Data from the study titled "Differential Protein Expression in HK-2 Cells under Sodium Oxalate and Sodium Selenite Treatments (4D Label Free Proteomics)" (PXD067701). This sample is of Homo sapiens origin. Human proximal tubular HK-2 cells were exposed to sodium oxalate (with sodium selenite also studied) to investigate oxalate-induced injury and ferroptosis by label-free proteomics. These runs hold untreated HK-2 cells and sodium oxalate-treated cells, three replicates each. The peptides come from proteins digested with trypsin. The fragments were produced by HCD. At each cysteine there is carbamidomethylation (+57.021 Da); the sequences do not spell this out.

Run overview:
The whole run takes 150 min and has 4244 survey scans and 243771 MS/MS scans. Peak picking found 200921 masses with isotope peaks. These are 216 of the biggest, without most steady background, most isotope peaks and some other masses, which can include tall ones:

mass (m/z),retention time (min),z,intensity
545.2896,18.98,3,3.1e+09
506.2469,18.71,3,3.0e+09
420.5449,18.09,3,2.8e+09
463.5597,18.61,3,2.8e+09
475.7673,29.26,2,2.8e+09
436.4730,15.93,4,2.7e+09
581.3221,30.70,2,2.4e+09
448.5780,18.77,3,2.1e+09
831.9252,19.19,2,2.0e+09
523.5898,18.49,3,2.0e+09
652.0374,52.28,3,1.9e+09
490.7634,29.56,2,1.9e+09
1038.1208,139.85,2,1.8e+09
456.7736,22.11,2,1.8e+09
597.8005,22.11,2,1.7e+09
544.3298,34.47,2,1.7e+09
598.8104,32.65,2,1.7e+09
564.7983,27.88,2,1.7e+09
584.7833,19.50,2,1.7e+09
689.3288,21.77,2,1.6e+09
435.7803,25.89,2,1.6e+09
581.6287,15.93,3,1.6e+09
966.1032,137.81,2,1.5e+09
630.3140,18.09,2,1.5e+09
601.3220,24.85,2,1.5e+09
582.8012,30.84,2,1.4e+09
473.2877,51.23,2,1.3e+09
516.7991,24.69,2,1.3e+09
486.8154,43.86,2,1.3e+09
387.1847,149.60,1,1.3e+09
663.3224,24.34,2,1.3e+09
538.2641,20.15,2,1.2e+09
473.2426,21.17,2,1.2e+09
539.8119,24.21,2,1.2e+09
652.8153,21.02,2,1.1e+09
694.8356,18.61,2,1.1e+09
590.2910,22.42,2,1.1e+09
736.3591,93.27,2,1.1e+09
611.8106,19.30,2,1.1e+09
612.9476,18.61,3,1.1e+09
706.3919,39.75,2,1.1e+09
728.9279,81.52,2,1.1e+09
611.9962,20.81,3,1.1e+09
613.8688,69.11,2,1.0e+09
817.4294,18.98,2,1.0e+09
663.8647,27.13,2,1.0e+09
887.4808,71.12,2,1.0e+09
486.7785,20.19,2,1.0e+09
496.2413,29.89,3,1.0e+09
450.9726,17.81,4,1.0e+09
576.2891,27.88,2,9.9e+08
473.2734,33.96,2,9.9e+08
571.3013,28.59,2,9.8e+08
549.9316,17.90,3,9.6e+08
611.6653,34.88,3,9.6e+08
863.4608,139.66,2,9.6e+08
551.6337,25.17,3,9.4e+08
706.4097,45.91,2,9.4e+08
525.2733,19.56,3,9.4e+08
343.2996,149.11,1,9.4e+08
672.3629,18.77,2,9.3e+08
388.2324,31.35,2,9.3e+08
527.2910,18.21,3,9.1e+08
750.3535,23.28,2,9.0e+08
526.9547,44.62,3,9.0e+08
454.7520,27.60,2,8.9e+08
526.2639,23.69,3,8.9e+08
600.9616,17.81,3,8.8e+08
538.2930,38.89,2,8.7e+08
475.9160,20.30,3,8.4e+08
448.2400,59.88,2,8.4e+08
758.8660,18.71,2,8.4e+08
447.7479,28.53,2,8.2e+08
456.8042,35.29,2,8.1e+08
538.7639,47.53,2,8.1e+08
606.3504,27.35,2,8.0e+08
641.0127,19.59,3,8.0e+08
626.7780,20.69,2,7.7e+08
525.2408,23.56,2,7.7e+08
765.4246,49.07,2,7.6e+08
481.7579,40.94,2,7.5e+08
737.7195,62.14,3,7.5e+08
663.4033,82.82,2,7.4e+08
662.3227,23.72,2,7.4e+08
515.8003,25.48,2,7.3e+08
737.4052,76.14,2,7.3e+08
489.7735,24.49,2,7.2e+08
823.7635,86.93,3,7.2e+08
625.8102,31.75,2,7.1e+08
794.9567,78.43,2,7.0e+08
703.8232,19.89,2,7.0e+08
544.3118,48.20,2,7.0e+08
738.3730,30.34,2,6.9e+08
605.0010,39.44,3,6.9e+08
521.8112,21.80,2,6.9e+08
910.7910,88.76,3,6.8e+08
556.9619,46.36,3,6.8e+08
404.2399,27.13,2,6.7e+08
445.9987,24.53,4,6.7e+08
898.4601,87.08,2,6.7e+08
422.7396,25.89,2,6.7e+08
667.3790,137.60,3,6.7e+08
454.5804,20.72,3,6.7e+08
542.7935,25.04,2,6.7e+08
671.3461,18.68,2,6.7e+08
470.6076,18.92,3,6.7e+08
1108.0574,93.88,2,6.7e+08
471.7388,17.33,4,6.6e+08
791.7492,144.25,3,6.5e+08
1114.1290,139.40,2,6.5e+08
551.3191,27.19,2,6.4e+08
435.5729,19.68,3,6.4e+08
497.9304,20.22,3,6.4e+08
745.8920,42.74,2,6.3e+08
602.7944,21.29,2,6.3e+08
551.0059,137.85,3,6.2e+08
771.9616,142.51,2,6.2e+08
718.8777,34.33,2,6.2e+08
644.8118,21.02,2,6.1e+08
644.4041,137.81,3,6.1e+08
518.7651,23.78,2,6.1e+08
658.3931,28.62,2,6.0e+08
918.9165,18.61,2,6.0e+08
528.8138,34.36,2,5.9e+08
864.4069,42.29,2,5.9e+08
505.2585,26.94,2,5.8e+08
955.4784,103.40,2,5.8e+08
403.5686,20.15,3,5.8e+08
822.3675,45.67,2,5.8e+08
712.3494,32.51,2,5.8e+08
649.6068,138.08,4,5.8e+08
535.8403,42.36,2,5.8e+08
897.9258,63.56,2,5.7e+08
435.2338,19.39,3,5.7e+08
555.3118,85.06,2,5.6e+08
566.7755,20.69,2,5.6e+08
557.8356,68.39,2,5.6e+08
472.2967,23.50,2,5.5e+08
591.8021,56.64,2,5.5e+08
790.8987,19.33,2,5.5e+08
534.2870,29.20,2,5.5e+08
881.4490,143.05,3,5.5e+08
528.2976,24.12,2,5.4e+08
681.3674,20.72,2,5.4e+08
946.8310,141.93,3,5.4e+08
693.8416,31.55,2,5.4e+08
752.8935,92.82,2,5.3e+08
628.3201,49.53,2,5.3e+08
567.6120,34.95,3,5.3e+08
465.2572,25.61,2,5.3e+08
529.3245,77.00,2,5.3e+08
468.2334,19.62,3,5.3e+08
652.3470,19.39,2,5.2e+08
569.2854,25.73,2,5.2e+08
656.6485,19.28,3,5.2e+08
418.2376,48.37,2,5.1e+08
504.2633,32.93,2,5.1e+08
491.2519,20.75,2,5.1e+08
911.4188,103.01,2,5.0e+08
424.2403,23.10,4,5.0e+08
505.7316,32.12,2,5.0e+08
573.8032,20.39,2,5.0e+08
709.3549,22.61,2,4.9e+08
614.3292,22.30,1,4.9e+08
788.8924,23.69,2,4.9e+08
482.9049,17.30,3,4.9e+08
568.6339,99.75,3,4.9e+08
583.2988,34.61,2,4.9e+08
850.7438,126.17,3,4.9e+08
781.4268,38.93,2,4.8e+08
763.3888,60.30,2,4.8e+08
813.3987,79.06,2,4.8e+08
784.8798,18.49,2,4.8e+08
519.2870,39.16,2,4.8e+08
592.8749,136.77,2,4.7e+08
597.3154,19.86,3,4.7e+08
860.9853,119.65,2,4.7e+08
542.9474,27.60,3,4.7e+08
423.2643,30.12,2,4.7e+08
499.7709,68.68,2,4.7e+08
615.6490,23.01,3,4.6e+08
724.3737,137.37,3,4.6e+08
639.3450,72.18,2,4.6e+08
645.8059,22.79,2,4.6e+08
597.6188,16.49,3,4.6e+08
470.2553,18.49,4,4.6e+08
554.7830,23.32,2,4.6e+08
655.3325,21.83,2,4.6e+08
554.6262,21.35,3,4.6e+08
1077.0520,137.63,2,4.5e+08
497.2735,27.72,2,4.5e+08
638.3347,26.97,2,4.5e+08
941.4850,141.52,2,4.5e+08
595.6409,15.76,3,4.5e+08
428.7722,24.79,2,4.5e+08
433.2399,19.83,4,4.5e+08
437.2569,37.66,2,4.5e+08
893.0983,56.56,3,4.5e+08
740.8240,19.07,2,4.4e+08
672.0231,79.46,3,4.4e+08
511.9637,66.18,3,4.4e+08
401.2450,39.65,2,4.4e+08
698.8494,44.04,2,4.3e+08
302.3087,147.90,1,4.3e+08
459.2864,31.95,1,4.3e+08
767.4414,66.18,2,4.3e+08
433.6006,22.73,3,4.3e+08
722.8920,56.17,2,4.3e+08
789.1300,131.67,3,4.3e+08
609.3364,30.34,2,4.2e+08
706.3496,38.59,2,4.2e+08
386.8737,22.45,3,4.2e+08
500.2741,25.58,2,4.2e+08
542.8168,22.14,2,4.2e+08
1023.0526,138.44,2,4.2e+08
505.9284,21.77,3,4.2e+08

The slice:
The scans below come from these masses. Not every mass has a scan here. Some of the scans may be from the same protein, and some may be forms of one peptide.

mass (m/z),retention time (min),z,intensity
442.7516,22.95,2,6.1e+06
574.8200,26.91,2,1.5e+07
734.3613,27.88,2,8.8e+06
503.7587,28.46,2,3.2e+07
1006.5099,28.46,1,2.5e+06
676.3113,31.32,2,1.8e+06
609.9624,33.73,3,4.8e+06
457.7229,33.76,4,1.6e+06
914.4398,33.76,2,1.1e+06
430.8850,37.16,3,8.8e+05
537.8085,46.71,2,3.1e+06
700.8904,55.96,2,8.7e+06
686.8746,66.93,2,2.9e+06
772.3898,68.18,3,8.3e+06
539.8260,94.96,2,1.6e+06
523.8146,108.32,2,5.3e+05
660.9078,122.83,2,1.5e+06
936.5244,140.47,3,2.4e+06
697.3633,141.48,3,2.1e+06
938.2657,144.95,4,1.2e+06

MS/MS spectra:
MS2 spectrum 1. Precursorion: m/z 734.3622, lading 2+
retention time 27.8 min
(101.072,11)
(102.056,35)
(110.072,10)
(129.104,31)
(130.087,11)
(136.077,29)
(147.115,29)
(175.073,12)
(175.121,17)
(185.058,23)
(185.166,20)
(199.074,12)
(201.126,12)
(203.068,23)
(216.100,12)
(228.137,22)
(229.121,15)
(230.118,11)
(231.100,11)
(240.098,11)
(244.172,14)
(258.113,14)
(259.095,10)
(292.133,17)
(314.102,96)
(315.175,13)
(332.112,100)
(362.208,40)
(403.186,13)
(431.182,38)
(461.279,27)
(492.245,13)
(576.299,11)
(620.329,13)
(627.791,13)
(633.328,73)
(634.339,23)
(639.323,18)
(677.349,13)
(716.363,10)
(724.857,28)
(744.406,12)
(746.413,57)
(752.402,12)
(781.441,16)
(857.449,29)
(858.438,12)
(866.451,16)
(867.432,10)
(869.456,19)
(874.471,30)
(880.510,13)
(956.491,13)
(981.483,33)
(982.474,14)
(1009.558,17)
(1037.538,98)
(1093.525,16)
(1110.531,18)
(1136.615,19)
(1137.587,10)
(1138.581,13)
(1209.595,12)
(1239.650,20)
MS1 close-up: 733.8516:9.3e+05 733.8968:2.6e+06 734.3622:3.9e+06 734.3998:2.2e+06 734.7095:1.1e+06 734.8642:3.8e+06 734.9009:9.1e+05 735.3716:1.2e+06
Explained peaks: 332.112 -> b3; 1037.538 -> y9; 314.102 -> b3-18; 633.328 -> y6; 746.413 -> y7; 362.208 -> y3; 431.182 -> b4; 102.056 -> imm(E); 129.104 -> y1-18; 874.471 -> y8; 857.449 -> y8-17; 136.077 -> imm(Y); 147.115 -> y1; 461.279 -> y4; 203.068 -> b2; 185.058 -> b2-18; 1136.615 -> y10; 292.133 -> internal-YQ; 229.121 -> internal-EV; 403.186 -> a4; 175.073 -> a2; 216.100 -> internal-SQ; 201.126 -> internal-EV-28; 101.072 -> imm(Q); 130.087 -> y1-17
Sequence: DSEVYQLGDVSQK
Probability correct: 99%
Protein: Single-stranded DNA-binding protein, mitochondrial (SSBP1, Q04837)

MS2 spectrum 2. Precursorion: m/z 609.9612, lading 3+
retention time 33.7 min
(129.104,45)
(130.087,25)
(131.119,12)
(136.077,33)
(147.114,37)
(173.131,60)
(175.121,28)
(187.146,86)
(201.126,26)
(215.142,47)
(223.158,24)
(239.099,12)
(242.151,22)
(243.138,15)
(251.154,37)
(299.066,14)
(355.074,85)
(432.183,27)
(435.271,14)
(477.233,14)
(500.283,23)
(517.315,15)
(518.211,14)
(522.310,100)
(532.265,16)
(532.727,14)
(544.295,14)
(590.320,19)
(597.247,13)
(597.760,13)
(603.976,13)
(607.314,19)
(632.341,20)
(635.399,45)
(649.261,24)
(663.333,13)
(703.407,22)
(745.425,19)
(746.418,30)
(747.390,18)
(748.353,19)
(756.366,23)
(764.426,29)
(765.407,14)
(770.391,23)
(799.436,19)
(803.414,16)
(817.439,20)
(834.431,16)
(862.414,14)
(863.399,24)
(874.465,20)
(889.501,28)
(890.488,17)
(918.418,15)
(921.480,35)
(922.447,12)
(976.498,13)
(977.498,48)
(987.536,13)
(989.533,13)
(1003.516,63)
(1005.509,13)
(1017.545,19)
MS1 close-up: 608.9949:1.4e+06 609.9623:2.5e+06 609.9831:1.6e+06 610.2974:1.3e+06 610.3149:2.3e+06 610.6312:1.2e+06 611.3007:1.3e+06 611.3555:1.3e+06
Explained peaks: 522.310 -> y4; 635.399 -> y5; 746.418 -> y6-18; 764.426 -> y6; 175.121 -> y1; 432.183 -> b8^2; 649.261 -> b6; 590.320 -> y10^2; 747.390 -> y6-17; 532.265 -> y9-17^2; 518.211 -> b5; 435.271 -> y3; 532.727 -> b10^2; 597.247 -> b11^2
Sequence: DGAHHMVDSNEISFIR
Probability correct: 99%
Protein: Elongation factor G, mitochondrial (GFM1, Q96RP9)

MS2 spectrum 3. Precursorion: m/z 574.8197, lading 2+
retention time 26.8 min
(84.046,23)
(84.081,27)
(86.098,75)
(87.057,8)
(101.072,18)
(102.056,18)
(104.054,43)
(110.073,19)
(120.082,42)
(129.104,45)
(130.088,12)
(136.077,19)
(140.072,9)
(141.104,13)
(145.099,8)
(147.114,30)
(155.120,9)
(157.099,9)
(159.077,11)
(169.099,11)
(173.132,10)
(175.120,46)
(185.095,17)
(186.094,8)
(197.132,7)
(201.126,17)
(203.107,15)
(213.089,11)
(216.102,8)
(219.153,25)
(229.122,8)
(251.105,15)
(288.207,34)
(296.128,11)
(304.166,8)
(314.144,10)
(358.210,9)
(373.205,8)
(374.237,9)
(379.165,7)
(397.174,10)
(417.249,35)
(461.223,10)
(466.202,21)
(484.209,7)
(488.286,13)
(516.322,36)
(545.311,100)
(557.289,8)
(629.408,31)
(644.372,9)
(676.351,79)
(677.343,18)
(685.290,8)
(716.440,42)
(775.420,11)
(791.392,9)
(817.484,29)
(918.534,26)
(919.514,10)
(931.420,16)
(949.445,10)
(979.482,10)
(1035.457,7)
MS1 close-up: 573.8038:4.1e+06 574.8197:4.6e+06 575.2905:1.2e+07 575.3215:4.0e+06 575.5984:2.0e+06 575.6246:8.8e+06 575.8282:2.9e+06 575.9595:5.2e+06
Explained peaks: 86.098 -> imm(L/I); 175.120 -> y1; 716.440 -> y6; 516.322 -> y4; 417.249 -> y3; 629.408 -> y5; 817.484 -> y7; 918.534 -> y8; 84.046 -> imm(E-18); 102.056 -> a1; 203.107 -> a2; 213.089 -> b2-18; 314.144 -> b3-18; 304.166 -> y2
Sequence: ETTTSLVLER
Probability correct: 99%
Protein: Single-stranded DNA-binding protein, mitochondrial (SSBP1, Q04837)

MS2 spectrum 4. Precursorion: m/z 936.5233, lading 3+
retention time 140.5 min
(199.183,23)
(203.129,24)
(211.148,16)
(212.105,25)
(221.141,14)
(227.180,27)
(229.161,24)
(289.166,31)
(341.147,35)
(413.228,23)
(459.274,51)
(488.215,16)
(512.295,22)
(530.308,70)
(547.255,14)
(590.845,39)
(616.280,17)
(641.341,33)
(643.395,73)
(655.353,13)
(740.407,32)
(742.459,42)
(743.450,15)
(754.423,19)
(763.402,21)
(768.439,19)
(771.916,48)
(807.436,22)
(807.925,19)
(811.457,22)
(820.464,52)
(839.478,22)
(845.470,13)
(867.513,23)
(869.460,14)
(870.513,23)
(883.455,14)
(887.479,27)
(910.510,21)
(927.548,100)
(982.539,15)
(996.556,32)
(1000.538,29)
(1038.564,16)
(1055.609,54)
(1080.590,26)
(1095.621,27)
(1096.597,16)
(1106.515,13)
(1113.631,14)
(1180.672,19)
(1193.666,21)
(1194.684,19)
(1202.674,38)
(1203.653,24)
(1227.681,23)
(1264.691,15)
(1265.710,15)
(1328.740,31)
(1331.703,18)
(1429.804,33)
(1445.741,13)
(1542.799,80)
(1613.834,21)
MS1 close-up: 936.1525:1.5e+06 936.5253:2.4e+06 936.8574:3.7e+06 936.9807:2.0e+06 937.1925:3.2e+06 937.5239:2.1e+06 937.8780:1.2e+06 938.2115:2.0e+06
Explained peaks: 927.548 -> y9; 1542.799 -> y14; 643.395 -> y6; 530.308 -> y5; 1055.609 -> y10; 459.274 -> y4; 771.916 -> y14^2; 742.459 -> y7; 1202.674 -> y11; 341.147 -> internal-PNE; 641.341 -> internal-PIMAVE; 996.556 -> b9; 289.166 -> y2; 227.180 -> b2; 1095.621 -> b10; 212.105 -> internal-PN; 413.228 -> internal-PIMA; 199.183 -> a2; 867.513 -> b8; 870.513 -> y8; 512.295 -> internal-PIMAV; 807.436 -> y15^2; 910.510 -> y9-17; 1613.834 -> y15; 763.402 -> y14-17^2; 768.439 -> b7; 1194.684 -> b11; 1331.703 -> y12; 616.280 -> internal-PNEFQ; 488.215 -> internal-PNEF; 211.148 -> internal-PI; 1038.564 -> y10-17; 1265.710 -> b12; 1445.741 -> y13
Sequence: ILEPIMAVEVVAPNEFQGQVIAGINR
Probability correct: 99%
Protein: Elongation factor G, mitochondrial (GFM1, Q96RP9)

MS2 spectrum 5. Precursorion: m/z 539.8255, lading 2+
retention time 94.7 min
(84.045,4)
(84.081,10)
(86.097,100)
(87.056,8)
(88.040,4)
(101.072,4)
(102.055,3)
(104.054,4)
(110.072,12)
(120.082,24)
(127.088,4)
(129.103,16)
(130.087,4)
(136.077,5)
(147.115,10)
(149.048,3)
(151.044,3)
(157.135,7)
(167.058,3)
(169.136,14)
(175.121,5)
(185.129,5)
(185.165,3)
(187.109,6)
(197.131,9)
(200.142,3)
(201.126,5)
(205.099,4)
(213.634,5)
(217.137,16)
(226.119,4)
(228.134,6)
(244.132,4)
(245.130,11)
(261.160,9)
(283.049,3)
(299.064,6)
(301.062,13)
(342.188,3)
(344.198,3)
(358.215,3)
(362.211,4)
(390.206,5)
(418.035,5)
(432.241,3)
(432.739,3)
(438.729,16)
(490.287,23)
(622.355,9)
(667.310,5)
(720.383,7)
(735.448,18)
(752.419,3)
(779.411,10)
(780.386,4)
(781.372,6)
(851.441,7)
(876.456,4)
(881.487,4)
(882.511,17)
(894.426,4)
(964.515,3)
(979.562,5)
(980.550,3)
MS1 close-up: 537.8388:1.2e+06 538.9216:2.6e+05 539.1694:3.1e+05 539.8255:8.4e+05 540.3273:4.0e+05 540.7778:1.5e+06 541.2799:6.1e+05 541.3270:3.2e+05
Explained peaks: 86.097 -> imm(L/I); 120.082 -> imm(F); 490.287 -> y8^2; 735.448 -> y6; 882.511 -> y7; 129.103 -> y1-18; 169.136 -> a2; 245.130 -> internal-PF; 147.115 -> y1; 84.081 -> imm(K-17); 197.131 -> b2; 261.160 -> y2; 622.355 -> y5; 87.056 -> imm(N); 228.134 -> internal-IN; 979.562 -> y8; 130.087 -> y1-17; 244.132 -> y2-17; 362.211 -> internal-FLT; 358.215 -> internal-PFL; 200.142 -> internal-IN-28; 344.198 -> b3
Sequence: VPFLTFINK
Probability correct: 99%
Protein: Elongation factor G, mitochondrial (GFM1, Q96RP9)

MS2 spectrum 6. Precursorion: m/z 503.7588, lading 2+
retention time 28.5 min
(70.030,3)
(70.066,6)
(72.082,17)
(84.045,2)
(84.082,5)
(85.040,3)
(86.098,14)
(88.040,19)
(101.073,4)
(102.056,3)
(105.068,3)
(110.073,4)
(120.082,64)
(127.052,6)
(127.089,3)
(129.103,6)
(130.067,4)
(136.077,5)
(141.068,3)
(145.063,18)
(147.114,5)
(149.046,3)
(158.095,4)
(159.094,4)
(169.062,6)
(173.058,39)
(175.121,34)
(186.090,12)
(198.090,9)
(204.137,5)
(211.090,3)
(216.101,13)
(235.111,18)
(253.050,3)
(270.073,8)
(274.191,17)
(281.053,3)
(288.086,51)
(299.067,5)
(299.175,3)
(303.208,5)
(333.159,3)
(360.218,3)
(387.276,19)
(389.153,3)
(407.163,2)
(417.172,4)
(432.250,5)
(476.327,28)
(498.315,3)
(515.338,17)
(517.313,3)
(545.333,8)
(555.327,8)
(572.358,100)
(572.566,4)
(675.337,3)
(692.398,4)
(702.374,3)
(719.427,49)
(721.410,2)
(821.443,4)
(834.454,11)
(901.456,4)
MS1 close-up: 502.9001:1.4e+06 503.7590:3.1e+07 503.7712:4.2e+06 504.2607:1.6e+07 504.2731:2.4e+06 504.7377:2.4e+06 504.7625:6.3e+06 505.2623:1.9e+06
Explained peaks: 572.358 -> y5; 120.082 -> imm(F); 288.086 -> b3; 719.427 -> y6; 173.058 -> b2; 175.121 -> y1; 88.040 -> a1; 387.276 -> y3; 145.063 -> a2; 72.082 -> imm(V); 515.338 -> y4; 274.191 -> y2; 86.098 -> imm(L/I); 186.090 -> internal-GQ; 834.454 -> y7; 555.327 -> y5-17; 270.073 -> b3-18; 101.073 -> imm(Q); 158.095 -> y1-17; 360.218 -> y6^2; 299.175 -> internal-GQI; 498.315 -> y4-17; 333.159 -> internal-FGQ; 84.045 -> imm(Q-17)
Sequence: DGDFGQIVR
Probability correct: 99%
Protein: Elongation factor G, mitochondrial (GFM1, Q96RP9)

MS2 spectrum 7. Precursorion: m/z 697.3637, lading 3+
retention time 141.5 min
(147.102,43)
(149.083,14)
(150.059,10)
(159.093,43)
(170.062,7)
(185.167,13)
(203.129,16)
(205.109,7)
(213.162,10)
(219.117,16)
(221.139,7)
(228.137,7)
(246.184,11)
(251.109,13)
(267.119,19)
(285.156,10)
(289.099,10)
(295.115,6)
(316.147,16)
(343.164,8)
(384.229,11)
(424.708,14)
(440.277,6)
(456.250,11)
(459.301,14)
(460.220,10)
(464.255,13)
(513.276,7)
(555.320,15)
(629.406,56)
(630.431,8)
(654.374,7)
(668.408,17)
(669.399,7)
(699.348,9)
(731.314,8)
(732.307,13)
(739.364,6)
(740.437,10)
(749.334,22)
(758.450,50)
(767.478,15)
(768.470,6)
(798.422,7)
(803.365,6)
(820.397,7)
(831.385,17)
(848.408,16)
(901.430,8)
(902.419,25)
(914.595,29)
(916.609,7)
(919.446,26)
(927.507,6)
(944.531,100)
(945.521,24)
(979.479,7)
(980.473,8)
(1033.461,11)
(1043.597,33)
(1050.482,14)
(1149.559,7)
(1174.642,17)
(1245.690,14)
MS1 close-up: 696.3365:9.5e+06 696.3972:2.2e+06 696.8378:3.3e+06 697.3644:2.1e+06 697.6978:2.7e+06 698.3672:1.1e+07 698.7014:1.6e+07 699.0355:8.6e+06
Explained peaks: 668.408 -> b7; 767.478 -> b8; 555.320 -> b6; 1050.482 -> y10; 185.167 -> a2; 251.109 -> y2; 456.250 -> b5; 1033.461 -> y10-17; 150.059 -> y1; 213.162 -> b2
Sequence: VLDGAVLVLCAVGGVQCQTM
Probability correct: 85%
Protein: Elongation factor G, mitochondrial (GFM1, Q96RP9)

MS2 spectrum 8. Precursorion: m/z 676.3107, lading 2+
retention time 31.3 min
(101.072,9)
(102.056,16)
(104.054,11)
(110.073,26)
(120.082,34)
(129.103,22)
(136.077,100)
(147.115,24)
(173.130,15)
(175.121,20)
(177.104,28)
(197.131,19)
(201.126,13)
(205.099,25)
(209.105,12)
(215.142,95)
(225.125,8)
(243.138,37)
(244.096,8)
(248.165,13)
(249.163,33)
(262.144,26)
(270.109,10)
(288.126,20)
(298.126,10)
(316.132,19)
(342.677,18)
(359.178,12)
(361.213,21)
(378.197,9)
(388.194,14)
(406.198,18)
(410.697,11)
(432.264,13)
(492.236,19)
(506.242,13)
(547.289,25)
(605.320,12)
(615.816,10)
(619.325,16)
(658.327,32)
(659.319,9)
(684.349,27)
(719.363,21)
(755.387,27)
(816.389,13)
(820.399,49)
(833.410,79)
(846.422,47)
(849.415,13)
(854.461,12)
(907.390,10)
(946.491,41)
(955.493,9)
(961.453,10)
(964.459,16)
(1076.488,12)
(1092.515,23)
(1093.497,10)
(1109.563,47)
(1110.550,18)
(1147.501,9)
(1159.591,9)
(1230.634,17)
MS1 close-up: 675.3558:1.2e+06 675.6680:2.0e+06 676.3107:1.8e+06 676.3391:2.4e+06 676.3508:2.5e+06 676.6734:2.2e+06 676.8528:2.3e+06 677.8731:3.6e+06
Explained peaks: 846.422 -> y7; 120.082 -> imm(F); 177.104 -> a2; 205.099 -> b2; 175.121 -> y1; 102.056 -> imm(E); 1076.488 -> y9; 961.453 -> y8
Sequence: GFADDPTELACR
Probability correct: 90%
Protein: Prostaglandin F2 receptor negative regulator (PTGFRN, Q9P2B2)

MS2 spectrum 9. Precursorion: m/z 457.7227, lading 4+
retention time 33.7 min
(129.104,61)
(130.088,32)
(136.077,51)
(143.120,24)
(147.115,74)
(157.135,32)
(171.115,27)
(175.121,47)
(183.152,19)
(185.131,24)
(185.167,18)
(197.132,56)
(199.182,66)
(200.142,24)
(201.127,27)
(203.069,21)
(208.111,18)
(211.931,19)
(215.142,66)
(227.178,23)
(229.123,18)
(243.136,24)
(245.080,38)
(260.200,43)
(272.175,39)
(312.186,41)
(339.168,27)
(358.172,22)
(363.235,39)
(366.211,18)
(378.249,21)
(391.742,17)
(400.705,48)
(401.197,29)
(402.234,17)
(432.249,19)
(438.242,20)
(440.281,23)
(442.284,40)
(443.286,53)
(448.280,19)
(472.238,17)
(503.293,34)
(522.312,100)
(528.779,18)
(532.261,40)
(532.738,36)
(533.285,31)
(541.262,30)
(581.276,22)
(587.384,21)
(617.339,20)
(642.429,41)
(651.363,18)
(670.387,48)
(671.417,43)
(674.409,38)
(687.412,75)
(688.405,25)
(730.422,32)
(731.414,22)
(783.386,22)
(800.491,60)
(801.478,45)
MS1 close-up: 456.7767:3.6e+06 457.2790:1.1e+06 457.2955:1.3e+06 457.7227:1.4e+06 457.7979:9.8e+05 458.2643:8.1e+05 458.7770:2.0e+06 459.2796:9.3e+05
Explained peaks: 522.312 -> y4; 175.121 -> y1; 532.261 -> y9-17^2
Sequence: DGAHHMVDSNEISFIR
Probability correct: 35%
Protein: Elongation factor G, mitochondrial (GFM1, Q96RP9), if the peptide is right

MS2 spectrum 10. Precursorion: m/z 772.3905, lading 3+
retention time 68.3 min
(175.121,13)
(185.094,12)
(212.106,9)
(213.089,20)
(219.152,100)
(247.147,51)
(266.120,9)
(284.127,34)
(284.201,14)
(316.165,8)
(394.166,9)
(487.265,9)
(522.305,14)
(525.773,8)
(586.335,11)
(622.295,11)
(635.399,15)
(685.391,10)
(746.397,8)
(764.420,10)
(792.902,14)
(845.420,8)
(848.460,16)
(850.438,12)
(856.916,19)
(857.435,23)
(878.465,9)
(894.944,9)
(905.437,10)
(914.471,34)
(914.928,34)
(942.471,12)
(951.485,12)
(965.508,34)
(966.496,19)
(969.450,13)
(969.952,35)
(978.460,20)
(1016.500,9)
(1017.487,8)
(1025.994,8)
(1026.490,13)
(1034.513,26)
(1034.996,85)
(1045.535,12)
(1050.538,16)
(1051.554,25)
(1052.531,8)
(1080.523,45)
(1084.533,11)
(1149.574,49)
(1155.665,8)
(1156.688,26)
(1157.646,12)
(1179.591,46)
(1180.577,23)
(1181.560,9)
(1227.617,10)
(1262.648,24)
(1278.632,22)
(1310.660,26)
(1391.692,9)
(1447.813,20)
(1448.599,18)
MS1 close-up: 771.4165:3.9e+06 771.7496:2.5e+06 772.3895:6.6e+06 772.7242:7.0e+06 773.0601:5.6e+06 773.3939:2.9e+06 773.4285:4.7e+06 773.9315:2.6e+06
Relative to scan 2, the neutral mass is about 487.29 Da heavier. Shared peaks include that scan's y1, y4, y5 and y6.
Explained peaks: 219.152 -> a2; 1034.996 -> y18^2; 247.147 -> b2; 1179.591 -> y10; 1080.523 -> y9; 969.952 -> y17-17^2; 965.508 -> y8; 1310.660 -> y11; 978.460 -> y17^2; 856.916 -> y15^2; 635.399 -> y5; 522.305 -> y4; 1026.490 -> y18-17^2; 969.450 -> y17-18^2; 175.121 -> y1; 1084.533 -> y19^2; 764.420 -> y6; 905.437 -> y16-18^2; 878.465 -> y7; 1025.994 -> y18-18^2
Sequence: FVLQDGAHHMVDSNEISFIR
Probability correct: 99%
Protein: Elongation factor G, mitochondrial (GFM1, Q96RP9)

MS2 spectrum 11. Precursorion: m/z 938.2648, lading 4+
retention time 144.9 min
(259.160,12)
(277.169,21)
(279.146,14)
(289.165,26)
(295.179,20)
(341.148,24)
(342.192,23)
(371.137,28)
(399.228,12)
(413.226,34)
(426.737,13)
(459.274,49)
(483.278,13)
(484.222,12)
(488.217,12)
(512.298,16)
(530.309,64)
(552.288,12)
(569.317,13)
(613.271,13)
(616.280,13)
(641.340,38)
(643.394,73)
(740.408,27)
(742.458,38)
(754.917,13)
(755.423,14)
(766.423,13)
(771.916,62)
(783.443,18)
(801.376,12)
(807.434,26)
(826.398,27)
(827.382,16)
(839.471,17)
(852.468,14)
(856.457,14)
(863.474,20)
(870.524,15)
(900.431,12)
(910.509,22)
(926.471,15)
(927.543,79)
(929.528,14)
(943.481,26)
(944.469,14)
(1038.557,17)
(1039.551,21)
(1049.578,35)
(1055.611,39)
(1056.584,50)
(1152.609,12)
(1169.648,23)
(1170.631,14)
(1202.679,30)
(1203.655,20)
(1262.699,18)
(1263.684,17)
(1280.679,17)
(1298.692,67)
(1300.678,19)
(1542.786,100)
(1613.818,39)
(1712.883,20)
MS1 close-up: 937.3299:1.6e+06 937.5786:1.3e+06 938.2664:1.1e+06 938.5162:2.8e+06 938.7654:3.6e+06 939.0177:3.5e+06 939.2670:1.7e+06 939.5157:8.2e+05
Relative to scan 4, this peptide measures about 942.48 Da heavier. Recurring here: that scan's y6, y7, y8, y9, y10, y11, y14^2 and y15^2. Shifted by that mass: that scan's b2 to 1169.648 (b11 here).
Explained peaks: 927.543 -> y9; 643.394 -> y6; 1298.692 -> b12; 530.309 -> y5; 771.916 -> y14^2; 459.274 -> y4; 1055.611 -> y10; 742.458 -> y7; 641.340 -> internal-PIMAVE; 413.226 -> internal-PIMA; 1202.679 -> y11; 943.481 -> b9; 289.165 -> y2; 807.434 -> y15^2; 341.148 -> internal-PNE; 1169.648 -> b11; 910.509 -> y9-17; 1039.551 -> b10-17; 295.179 -> b3-18; 783.443 -> b8; 1038.557 -> b10-18; 1280.679 -> b12-18; 512.298 -> internal-PIMAV; 870.524 -> y8; 616.280 -> internal-PNEFQ; 569.317 -> b6; 766.423 -> b8-17; 488.217 -> internal-PNEF; 1152.609 -> b11-17; 399.228 -> internal-AVEV; 552.288 -> b6-17
Sequence: QALANATLCILEPIMAVEVVAPNEFQGQVIAGINR
Probability correct: 90%
Protein: Elongation factor G, mitochondrial (GFM1, Q96RP9)

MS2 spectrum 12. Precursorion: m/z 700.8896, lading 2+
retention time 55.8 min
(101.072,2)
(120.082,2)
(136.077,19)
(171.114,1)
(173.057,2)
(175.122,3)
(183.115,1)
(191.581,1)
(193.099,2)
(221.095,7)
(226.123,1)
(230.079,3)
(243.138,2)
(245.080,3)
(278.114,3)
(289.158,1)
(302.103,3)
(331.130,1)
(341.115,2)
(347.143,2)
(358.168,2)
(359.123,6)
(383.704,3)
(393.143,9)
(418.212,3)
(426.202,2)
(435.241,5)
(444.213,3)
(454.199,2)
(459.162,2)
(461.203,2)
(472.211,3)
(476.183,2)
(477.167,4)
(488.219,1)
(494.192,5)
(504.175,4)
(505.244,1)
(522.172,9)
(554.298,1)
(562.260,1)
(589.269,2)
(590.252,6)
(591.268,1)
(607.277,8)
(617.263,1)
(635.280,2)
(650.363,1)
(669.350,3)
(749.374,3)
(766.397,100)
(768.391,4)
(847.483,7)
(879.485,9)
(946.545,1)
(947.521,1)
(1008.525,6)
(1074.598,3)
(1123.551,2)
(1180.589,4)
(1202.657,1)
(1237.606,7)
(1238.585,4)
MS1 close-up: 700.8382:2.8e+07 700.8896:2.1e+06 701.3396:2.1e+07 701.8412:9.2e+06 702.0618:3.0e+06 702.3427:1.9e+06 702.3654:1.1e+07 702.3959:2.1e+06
Explained peaks: 136.077 -> imm(Y); 847.483 -> y7; 175.122 -> y1; 1074.598 -> y10; 101.072 -> imm(Q); 650.363 -> y12^2; 171.114 -> a2; 946.545 -> y8; 1202.657 -> y11; 554.298 -> b6
Sequence: TPQGAVPAYLLDR
Probability correct: 90%
Protein: Ribosome biogenesis protein NSA2 homolog (NSA2, O95478)

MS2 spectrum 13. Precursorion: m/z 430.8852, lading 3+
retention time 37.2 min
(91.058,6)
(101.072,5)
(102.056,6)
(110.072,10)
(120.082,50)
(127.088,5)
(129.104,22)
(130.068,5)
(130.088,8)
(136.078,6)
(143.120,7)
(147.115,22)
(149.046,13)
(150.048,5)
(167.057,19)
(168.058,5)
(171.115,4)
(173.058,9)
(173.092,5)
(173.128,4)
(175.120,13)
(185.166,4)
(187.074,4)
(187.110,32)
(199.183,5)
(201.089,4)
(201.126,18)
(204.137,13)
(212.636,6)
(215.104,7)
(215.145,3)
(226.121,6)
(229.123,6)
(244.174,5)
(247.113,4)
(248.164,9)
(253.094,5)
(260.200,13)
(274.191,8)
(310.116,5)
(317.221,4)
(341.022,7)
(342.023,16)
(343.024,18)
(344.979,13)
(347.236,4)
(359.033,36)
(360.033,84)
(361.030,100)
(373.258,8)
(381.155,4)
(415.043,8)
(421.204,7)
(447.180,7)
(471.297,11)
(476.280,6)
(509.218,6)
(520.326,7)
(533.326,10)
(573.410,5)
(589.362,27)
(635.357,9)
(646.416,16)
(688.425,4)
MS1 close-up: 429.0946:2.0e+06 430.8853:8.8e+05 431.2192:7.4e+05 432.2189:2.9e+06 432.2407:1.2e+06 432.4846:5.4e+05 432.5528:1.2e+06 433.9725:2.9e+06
Explained peaks: 120.082 -> imm(F); 175.120 -> y1; 110.072 -> imm(H); 635.357 -> y5; 274.191 -> y2; 373.258 -> y3; 520.326 -> y4; 509.218 -> b4; 253.094 -> b2; 101.072 -> imm(Q); 381.155 -> b3
Sequence: DHQQFDFVVR
Probability correct: 98%
Protein: Myotubularin-related protein 5 (SBF1, O95248)

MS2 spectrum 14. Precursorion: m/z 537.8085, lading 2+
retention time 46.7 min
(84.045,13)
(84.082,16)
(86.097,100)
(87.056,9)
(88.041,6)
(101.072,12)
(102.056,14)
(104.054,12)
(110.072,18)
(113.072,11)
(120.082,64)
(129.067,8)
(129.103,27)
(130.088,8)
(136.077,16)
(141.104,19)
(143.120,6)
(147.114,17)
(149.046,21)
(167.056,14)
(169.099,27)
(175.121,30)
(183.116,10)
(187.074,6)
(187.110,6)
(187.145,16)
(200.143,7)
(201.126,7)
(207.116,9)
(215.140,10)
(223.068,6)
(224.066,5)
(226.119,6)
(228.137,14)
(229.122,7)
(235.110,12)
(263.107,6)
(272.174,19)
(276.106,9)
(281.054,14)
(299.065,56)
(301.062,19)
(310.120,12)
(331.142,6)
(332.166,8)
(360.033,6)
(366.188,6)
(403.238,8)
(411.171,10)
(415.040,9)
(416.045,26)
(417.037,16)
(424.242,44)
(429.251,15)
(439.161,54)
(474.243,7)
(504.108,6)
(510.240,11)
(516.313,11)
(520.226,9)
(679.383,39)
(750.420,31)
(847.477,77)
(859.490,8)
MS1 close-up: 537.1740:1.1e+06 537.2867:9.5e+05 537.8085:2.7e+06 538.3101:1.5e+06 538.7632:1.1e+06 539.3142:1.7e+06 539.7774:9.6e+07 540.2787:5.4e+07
Compared with scan 12, this peptide measures about 326.16 Da lighter. Recurring here: that scan's y1 and y7. Shifted by that mass: scan 12's b6 to 228.137 (b3 here).
Explained peaks: 86.097 -> imm(L/I); 847.477 -> y7; 424.242 -> y7^2; 679.383 -> y5; 750.420 -> y6; 175.121 -> y1; 136.077 -> imm(Y); 228.137 -> b3; 101.072 -> a2; 516.313 -> y4; 403.238 -> y3; 332.166 -> internal-PAY; 129.067 -> b2; 200.143 -> a3; 88.041 -> imm(D)
Sequence: GAVPAYLLDR
Probability correct: 99%
Protein: Ribosome biogenesis protein NSA2 homolog (NSA2, O95478)

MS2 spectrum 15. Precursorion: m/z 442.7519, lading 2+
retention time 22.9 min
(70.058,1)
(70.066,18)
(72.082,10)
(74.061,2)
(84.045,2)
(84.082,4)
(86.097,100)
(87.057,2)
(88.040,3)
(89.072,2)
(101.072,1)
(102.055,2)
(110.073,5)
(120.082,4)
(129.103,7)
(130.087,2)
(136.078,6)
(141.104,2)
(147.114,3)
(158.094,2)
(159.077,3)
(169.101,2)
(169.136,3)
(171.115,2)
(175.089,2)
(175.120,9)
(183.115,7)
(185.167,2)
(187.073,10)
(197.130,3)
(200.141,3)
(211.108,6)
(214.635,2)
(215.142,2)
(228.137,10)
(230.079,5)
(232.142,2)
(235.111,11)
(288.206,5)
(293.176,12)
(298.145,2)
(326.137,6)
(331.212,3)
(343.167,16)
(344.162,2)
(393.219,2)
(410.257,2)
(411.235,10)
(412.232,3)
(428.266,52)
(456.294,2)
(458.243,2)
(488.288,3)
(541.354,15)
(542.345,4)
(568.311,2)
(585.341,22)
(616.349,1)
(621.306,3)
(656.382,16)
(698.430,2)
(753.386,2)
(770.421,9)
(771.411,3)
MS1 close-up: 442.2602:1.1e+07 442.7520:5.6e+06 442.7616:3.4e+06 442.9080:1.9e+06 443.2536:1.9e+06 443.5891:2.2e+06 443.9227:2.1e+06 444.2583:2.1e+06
Explained peaks: 86.097 -> imm(L/I); 585.341 -> y5; 70.066 -> imm(P); 293.176 -> y5^2; 187.073 -> b2; 175.120 -> y1; 288.206 -> y2; 488.288 -> y4; 159.077 -> a2; 298.145 -> internal-PAE; 84.045 -> imm(E-18); 169.101 -> internal-PA; 141.104 -> internal-PA-28; 102.055 -> imm(E); 158.094 -> y1-17; 698.430 -> y6; 568.311 -> y5-17
Sequence: GEIPAELR
Probability correct: 95%
Protein: Elongation factor G, mitochondrial (GFM1, Q96RP9)

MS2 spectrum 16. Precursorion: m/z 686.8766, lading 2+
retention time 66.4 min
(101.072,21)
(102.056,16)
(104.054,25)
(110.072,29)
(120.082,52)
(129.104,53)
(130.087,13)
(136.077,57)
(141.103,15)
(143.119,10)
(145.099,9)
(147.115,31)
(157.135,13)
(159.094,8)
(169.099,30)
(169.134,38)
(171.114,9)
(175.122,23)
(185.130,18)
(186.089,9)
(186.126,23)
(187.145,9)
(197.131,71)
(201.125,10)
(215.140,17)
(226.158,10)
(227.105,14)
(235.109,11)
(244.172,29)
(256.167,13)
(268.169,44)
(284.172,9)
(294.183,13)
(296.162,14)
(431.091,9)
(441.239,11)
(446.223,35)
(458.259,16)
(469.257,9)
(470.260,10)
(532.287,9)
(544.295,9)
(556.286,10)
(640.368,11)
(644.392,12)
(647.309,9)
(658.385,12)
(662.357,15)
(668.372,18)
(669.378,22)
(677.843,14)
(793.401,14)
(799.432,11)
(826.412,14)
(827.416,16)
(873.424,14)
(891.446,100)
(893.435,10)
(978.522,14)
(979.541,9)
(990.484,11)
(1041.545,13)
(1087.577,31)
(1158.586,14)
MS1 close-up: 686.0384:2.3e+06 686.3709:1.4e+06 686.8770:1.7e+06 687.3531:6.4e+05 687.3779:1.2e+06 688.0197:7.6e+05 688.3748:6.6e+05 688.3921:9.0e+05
Explained peaks: 891.446 -> y7; 197.131 -> b2-18; 129.104 -> y1-18; 120.082 -> imm(F); 268.169 -> b3-18; 446.223 -> y7^2; 147.115 -> y1; 1087.577 -> y9; 110.072 -> imm(H); 215.140 -> b2; 1158.586 -> y10; 873.424 -> y7-18; 130.087 -> y1-17; 294.183 -> internal-PVP; 532.287 -> y4; 284.172 -> y2; 187.145 -> a2; 647.309 -> y5
Sequence: ITAPVPFDFTHK
Probability correct: 99%
Protein: Elongation factor G, mitochondrial (GFM1, Q96RP9)

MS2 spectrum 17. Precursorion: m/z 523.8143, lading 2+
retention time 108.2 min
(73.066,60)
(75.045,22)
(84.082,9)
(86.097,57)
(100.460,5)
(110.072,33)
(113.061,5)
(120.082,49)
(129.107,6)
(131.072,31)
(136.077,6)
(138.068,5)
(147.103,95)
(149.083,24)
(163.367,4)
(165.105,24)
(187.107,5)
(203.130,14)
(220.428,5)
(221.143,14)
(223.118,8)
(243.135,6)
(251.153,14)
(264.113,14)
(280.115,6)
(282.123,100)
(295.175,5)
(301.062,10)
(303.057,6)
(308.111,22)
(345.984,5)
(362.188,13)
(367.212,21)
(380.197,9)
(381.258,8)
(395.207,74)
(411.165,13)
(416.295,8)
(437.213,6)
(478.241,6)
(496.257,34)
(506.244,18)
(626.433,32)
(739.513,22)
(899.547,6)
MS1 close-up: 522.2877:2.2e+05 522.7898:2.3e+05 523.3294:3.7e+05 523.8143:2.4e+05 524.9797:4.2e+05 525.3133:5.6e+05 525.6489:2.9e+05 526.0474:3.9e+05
Explained peaks: 86.097 -> imm(L/I); 120.082 -> imm(F); 626.433 -> y6; 739.513 -> y7; 308.111 -> b2; 84.082 -> imm(K-17); 416.295 -> y4; 381.258 -> internal-PILG; 899.547 -> y8; 280.115 -> a2
Sequence: FCLPILGVK
Probability correct: 75%
Protein: Ribosome biogenesis protein NSA2 homolog (NSA2, O95478), if the peptide is right

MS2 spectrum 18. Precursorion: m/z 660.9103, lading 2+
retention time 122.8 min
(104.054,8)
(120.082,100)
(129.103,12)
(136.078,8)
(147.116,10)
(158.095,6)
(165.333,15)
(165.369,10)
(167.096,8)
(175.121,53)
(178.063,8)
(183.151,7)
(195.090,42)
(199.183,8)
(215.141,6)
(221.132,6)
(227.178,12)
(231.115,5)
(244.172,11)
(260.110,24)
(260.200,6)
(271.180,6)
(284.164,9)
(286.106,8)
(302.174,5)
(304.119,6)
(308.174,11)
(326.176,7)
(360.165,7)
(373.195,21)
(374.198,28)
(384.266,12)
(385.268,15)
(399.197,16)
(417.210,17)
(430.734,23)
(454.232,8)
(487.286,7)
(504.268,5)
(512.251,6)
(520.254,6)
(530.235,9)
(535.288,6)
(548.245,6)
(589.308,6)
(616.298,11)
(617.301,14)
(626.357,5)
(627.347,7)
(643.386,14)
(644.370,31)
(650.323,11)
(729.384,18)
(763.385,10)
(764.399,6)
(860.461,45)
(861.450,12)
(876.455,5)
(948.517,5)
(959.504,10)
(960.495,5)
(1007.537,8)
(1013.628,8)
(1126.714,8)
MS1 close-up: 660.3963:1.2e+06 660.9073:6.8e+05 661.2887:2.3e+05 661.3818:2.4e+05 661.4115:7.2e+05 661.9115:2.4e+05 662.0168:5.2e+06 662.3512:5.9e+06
Explained peaks: 195.090 -> b2; 129.103 -> y1-18; 308.174 -> b3; 147.116 -> y1; 1013.628 -> y9; 1126.714 -> y10; 167.096 -> a2; 764.399 -> b7; 548.245 -> b5-18; 260.200 -> y2; 948.517 -> b9
Sequence: GHLEEVVLALLK
Probability correct: 65%
Protein: Annexin A1 (ANXA1, P04083), if the peptide is right

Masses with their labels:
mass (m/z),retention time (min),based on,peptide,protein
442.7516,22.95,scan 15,GEIPAELR,GFM1
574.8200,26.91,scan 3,ETTTSLVLER,SSBP1
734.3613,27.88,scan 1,DSEVYQLGDVSQK,SSBP1
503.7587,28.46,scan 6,DGDFGQIVR,GFM1
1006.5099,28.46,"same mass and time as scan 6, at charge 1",DGDFGQIVR,GFM1
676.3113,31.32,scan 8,GFADDPTELACR,PTGFRN
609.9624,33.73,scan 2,DGAHHMVDSNEISFIR,GFM1
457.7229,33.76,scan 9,DGAHHMVDSNEISFIR (only a guess),"GFM1, if the peptide is right"
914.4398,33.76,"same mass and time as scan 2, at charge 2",DGAHHMVDSNEISFIR,GFM1
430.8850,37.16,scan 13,DHQQFDFVVR,SBF1
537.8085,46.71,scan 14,GAVPAYLLDR,NSA2
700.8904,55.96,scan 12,TPQGAVPAYLLDR,NSA2
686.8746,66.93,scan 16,ITAPVPFDFTHK,GFM1
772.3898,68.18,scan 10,FVLQDGAHHMVDSNEISFIR,GFM1
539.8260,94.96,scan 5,VPFLTFINK,GFM1
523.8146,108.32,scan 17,FCLPILGVK (uncertain),"NSA2, if the peptide is right"
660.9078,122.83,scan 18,GHLEEVVLALLK (uncertain),"ANXA1, if the peptide is right"
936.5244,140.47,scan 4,ILEPIMAVEVVAPNEFQGQVIAGINR,GFM1
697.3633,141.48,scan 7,VLDGAVLVLCAVGGVQCQTM,GFM1
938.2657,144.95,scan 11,QALANATLCILEPIMAVEVVAPNEFQGQVIAGINR,GFM1

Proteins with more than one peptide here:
- Scans 1 and 3: 2 peptides of Single-stranded DNA-binding protein, mitochondrial (SSBP1, Q04837). These scans cover residues 19-28 and 69-81 of its 148 residues.
- Scans 2, 4, 5, 6, 7, 10, 11, 15 and 16: 9 peptides of Elongation factor G, mitochondrial (GFM1, Q96RP9). These scans cover residues 137-156, 167-175, 226-234, 236-243, 529-540, 609-628 and 636-670 of its 751 residues. Scan 9 may belong here too.
- Scans 12 and 14: 2 peptides of Ribosome biogenesis protein NSA2 homolog (NSA2, O95478). These scans cover residues 81-93 of its 260 residues. Scan 17 may belong here too.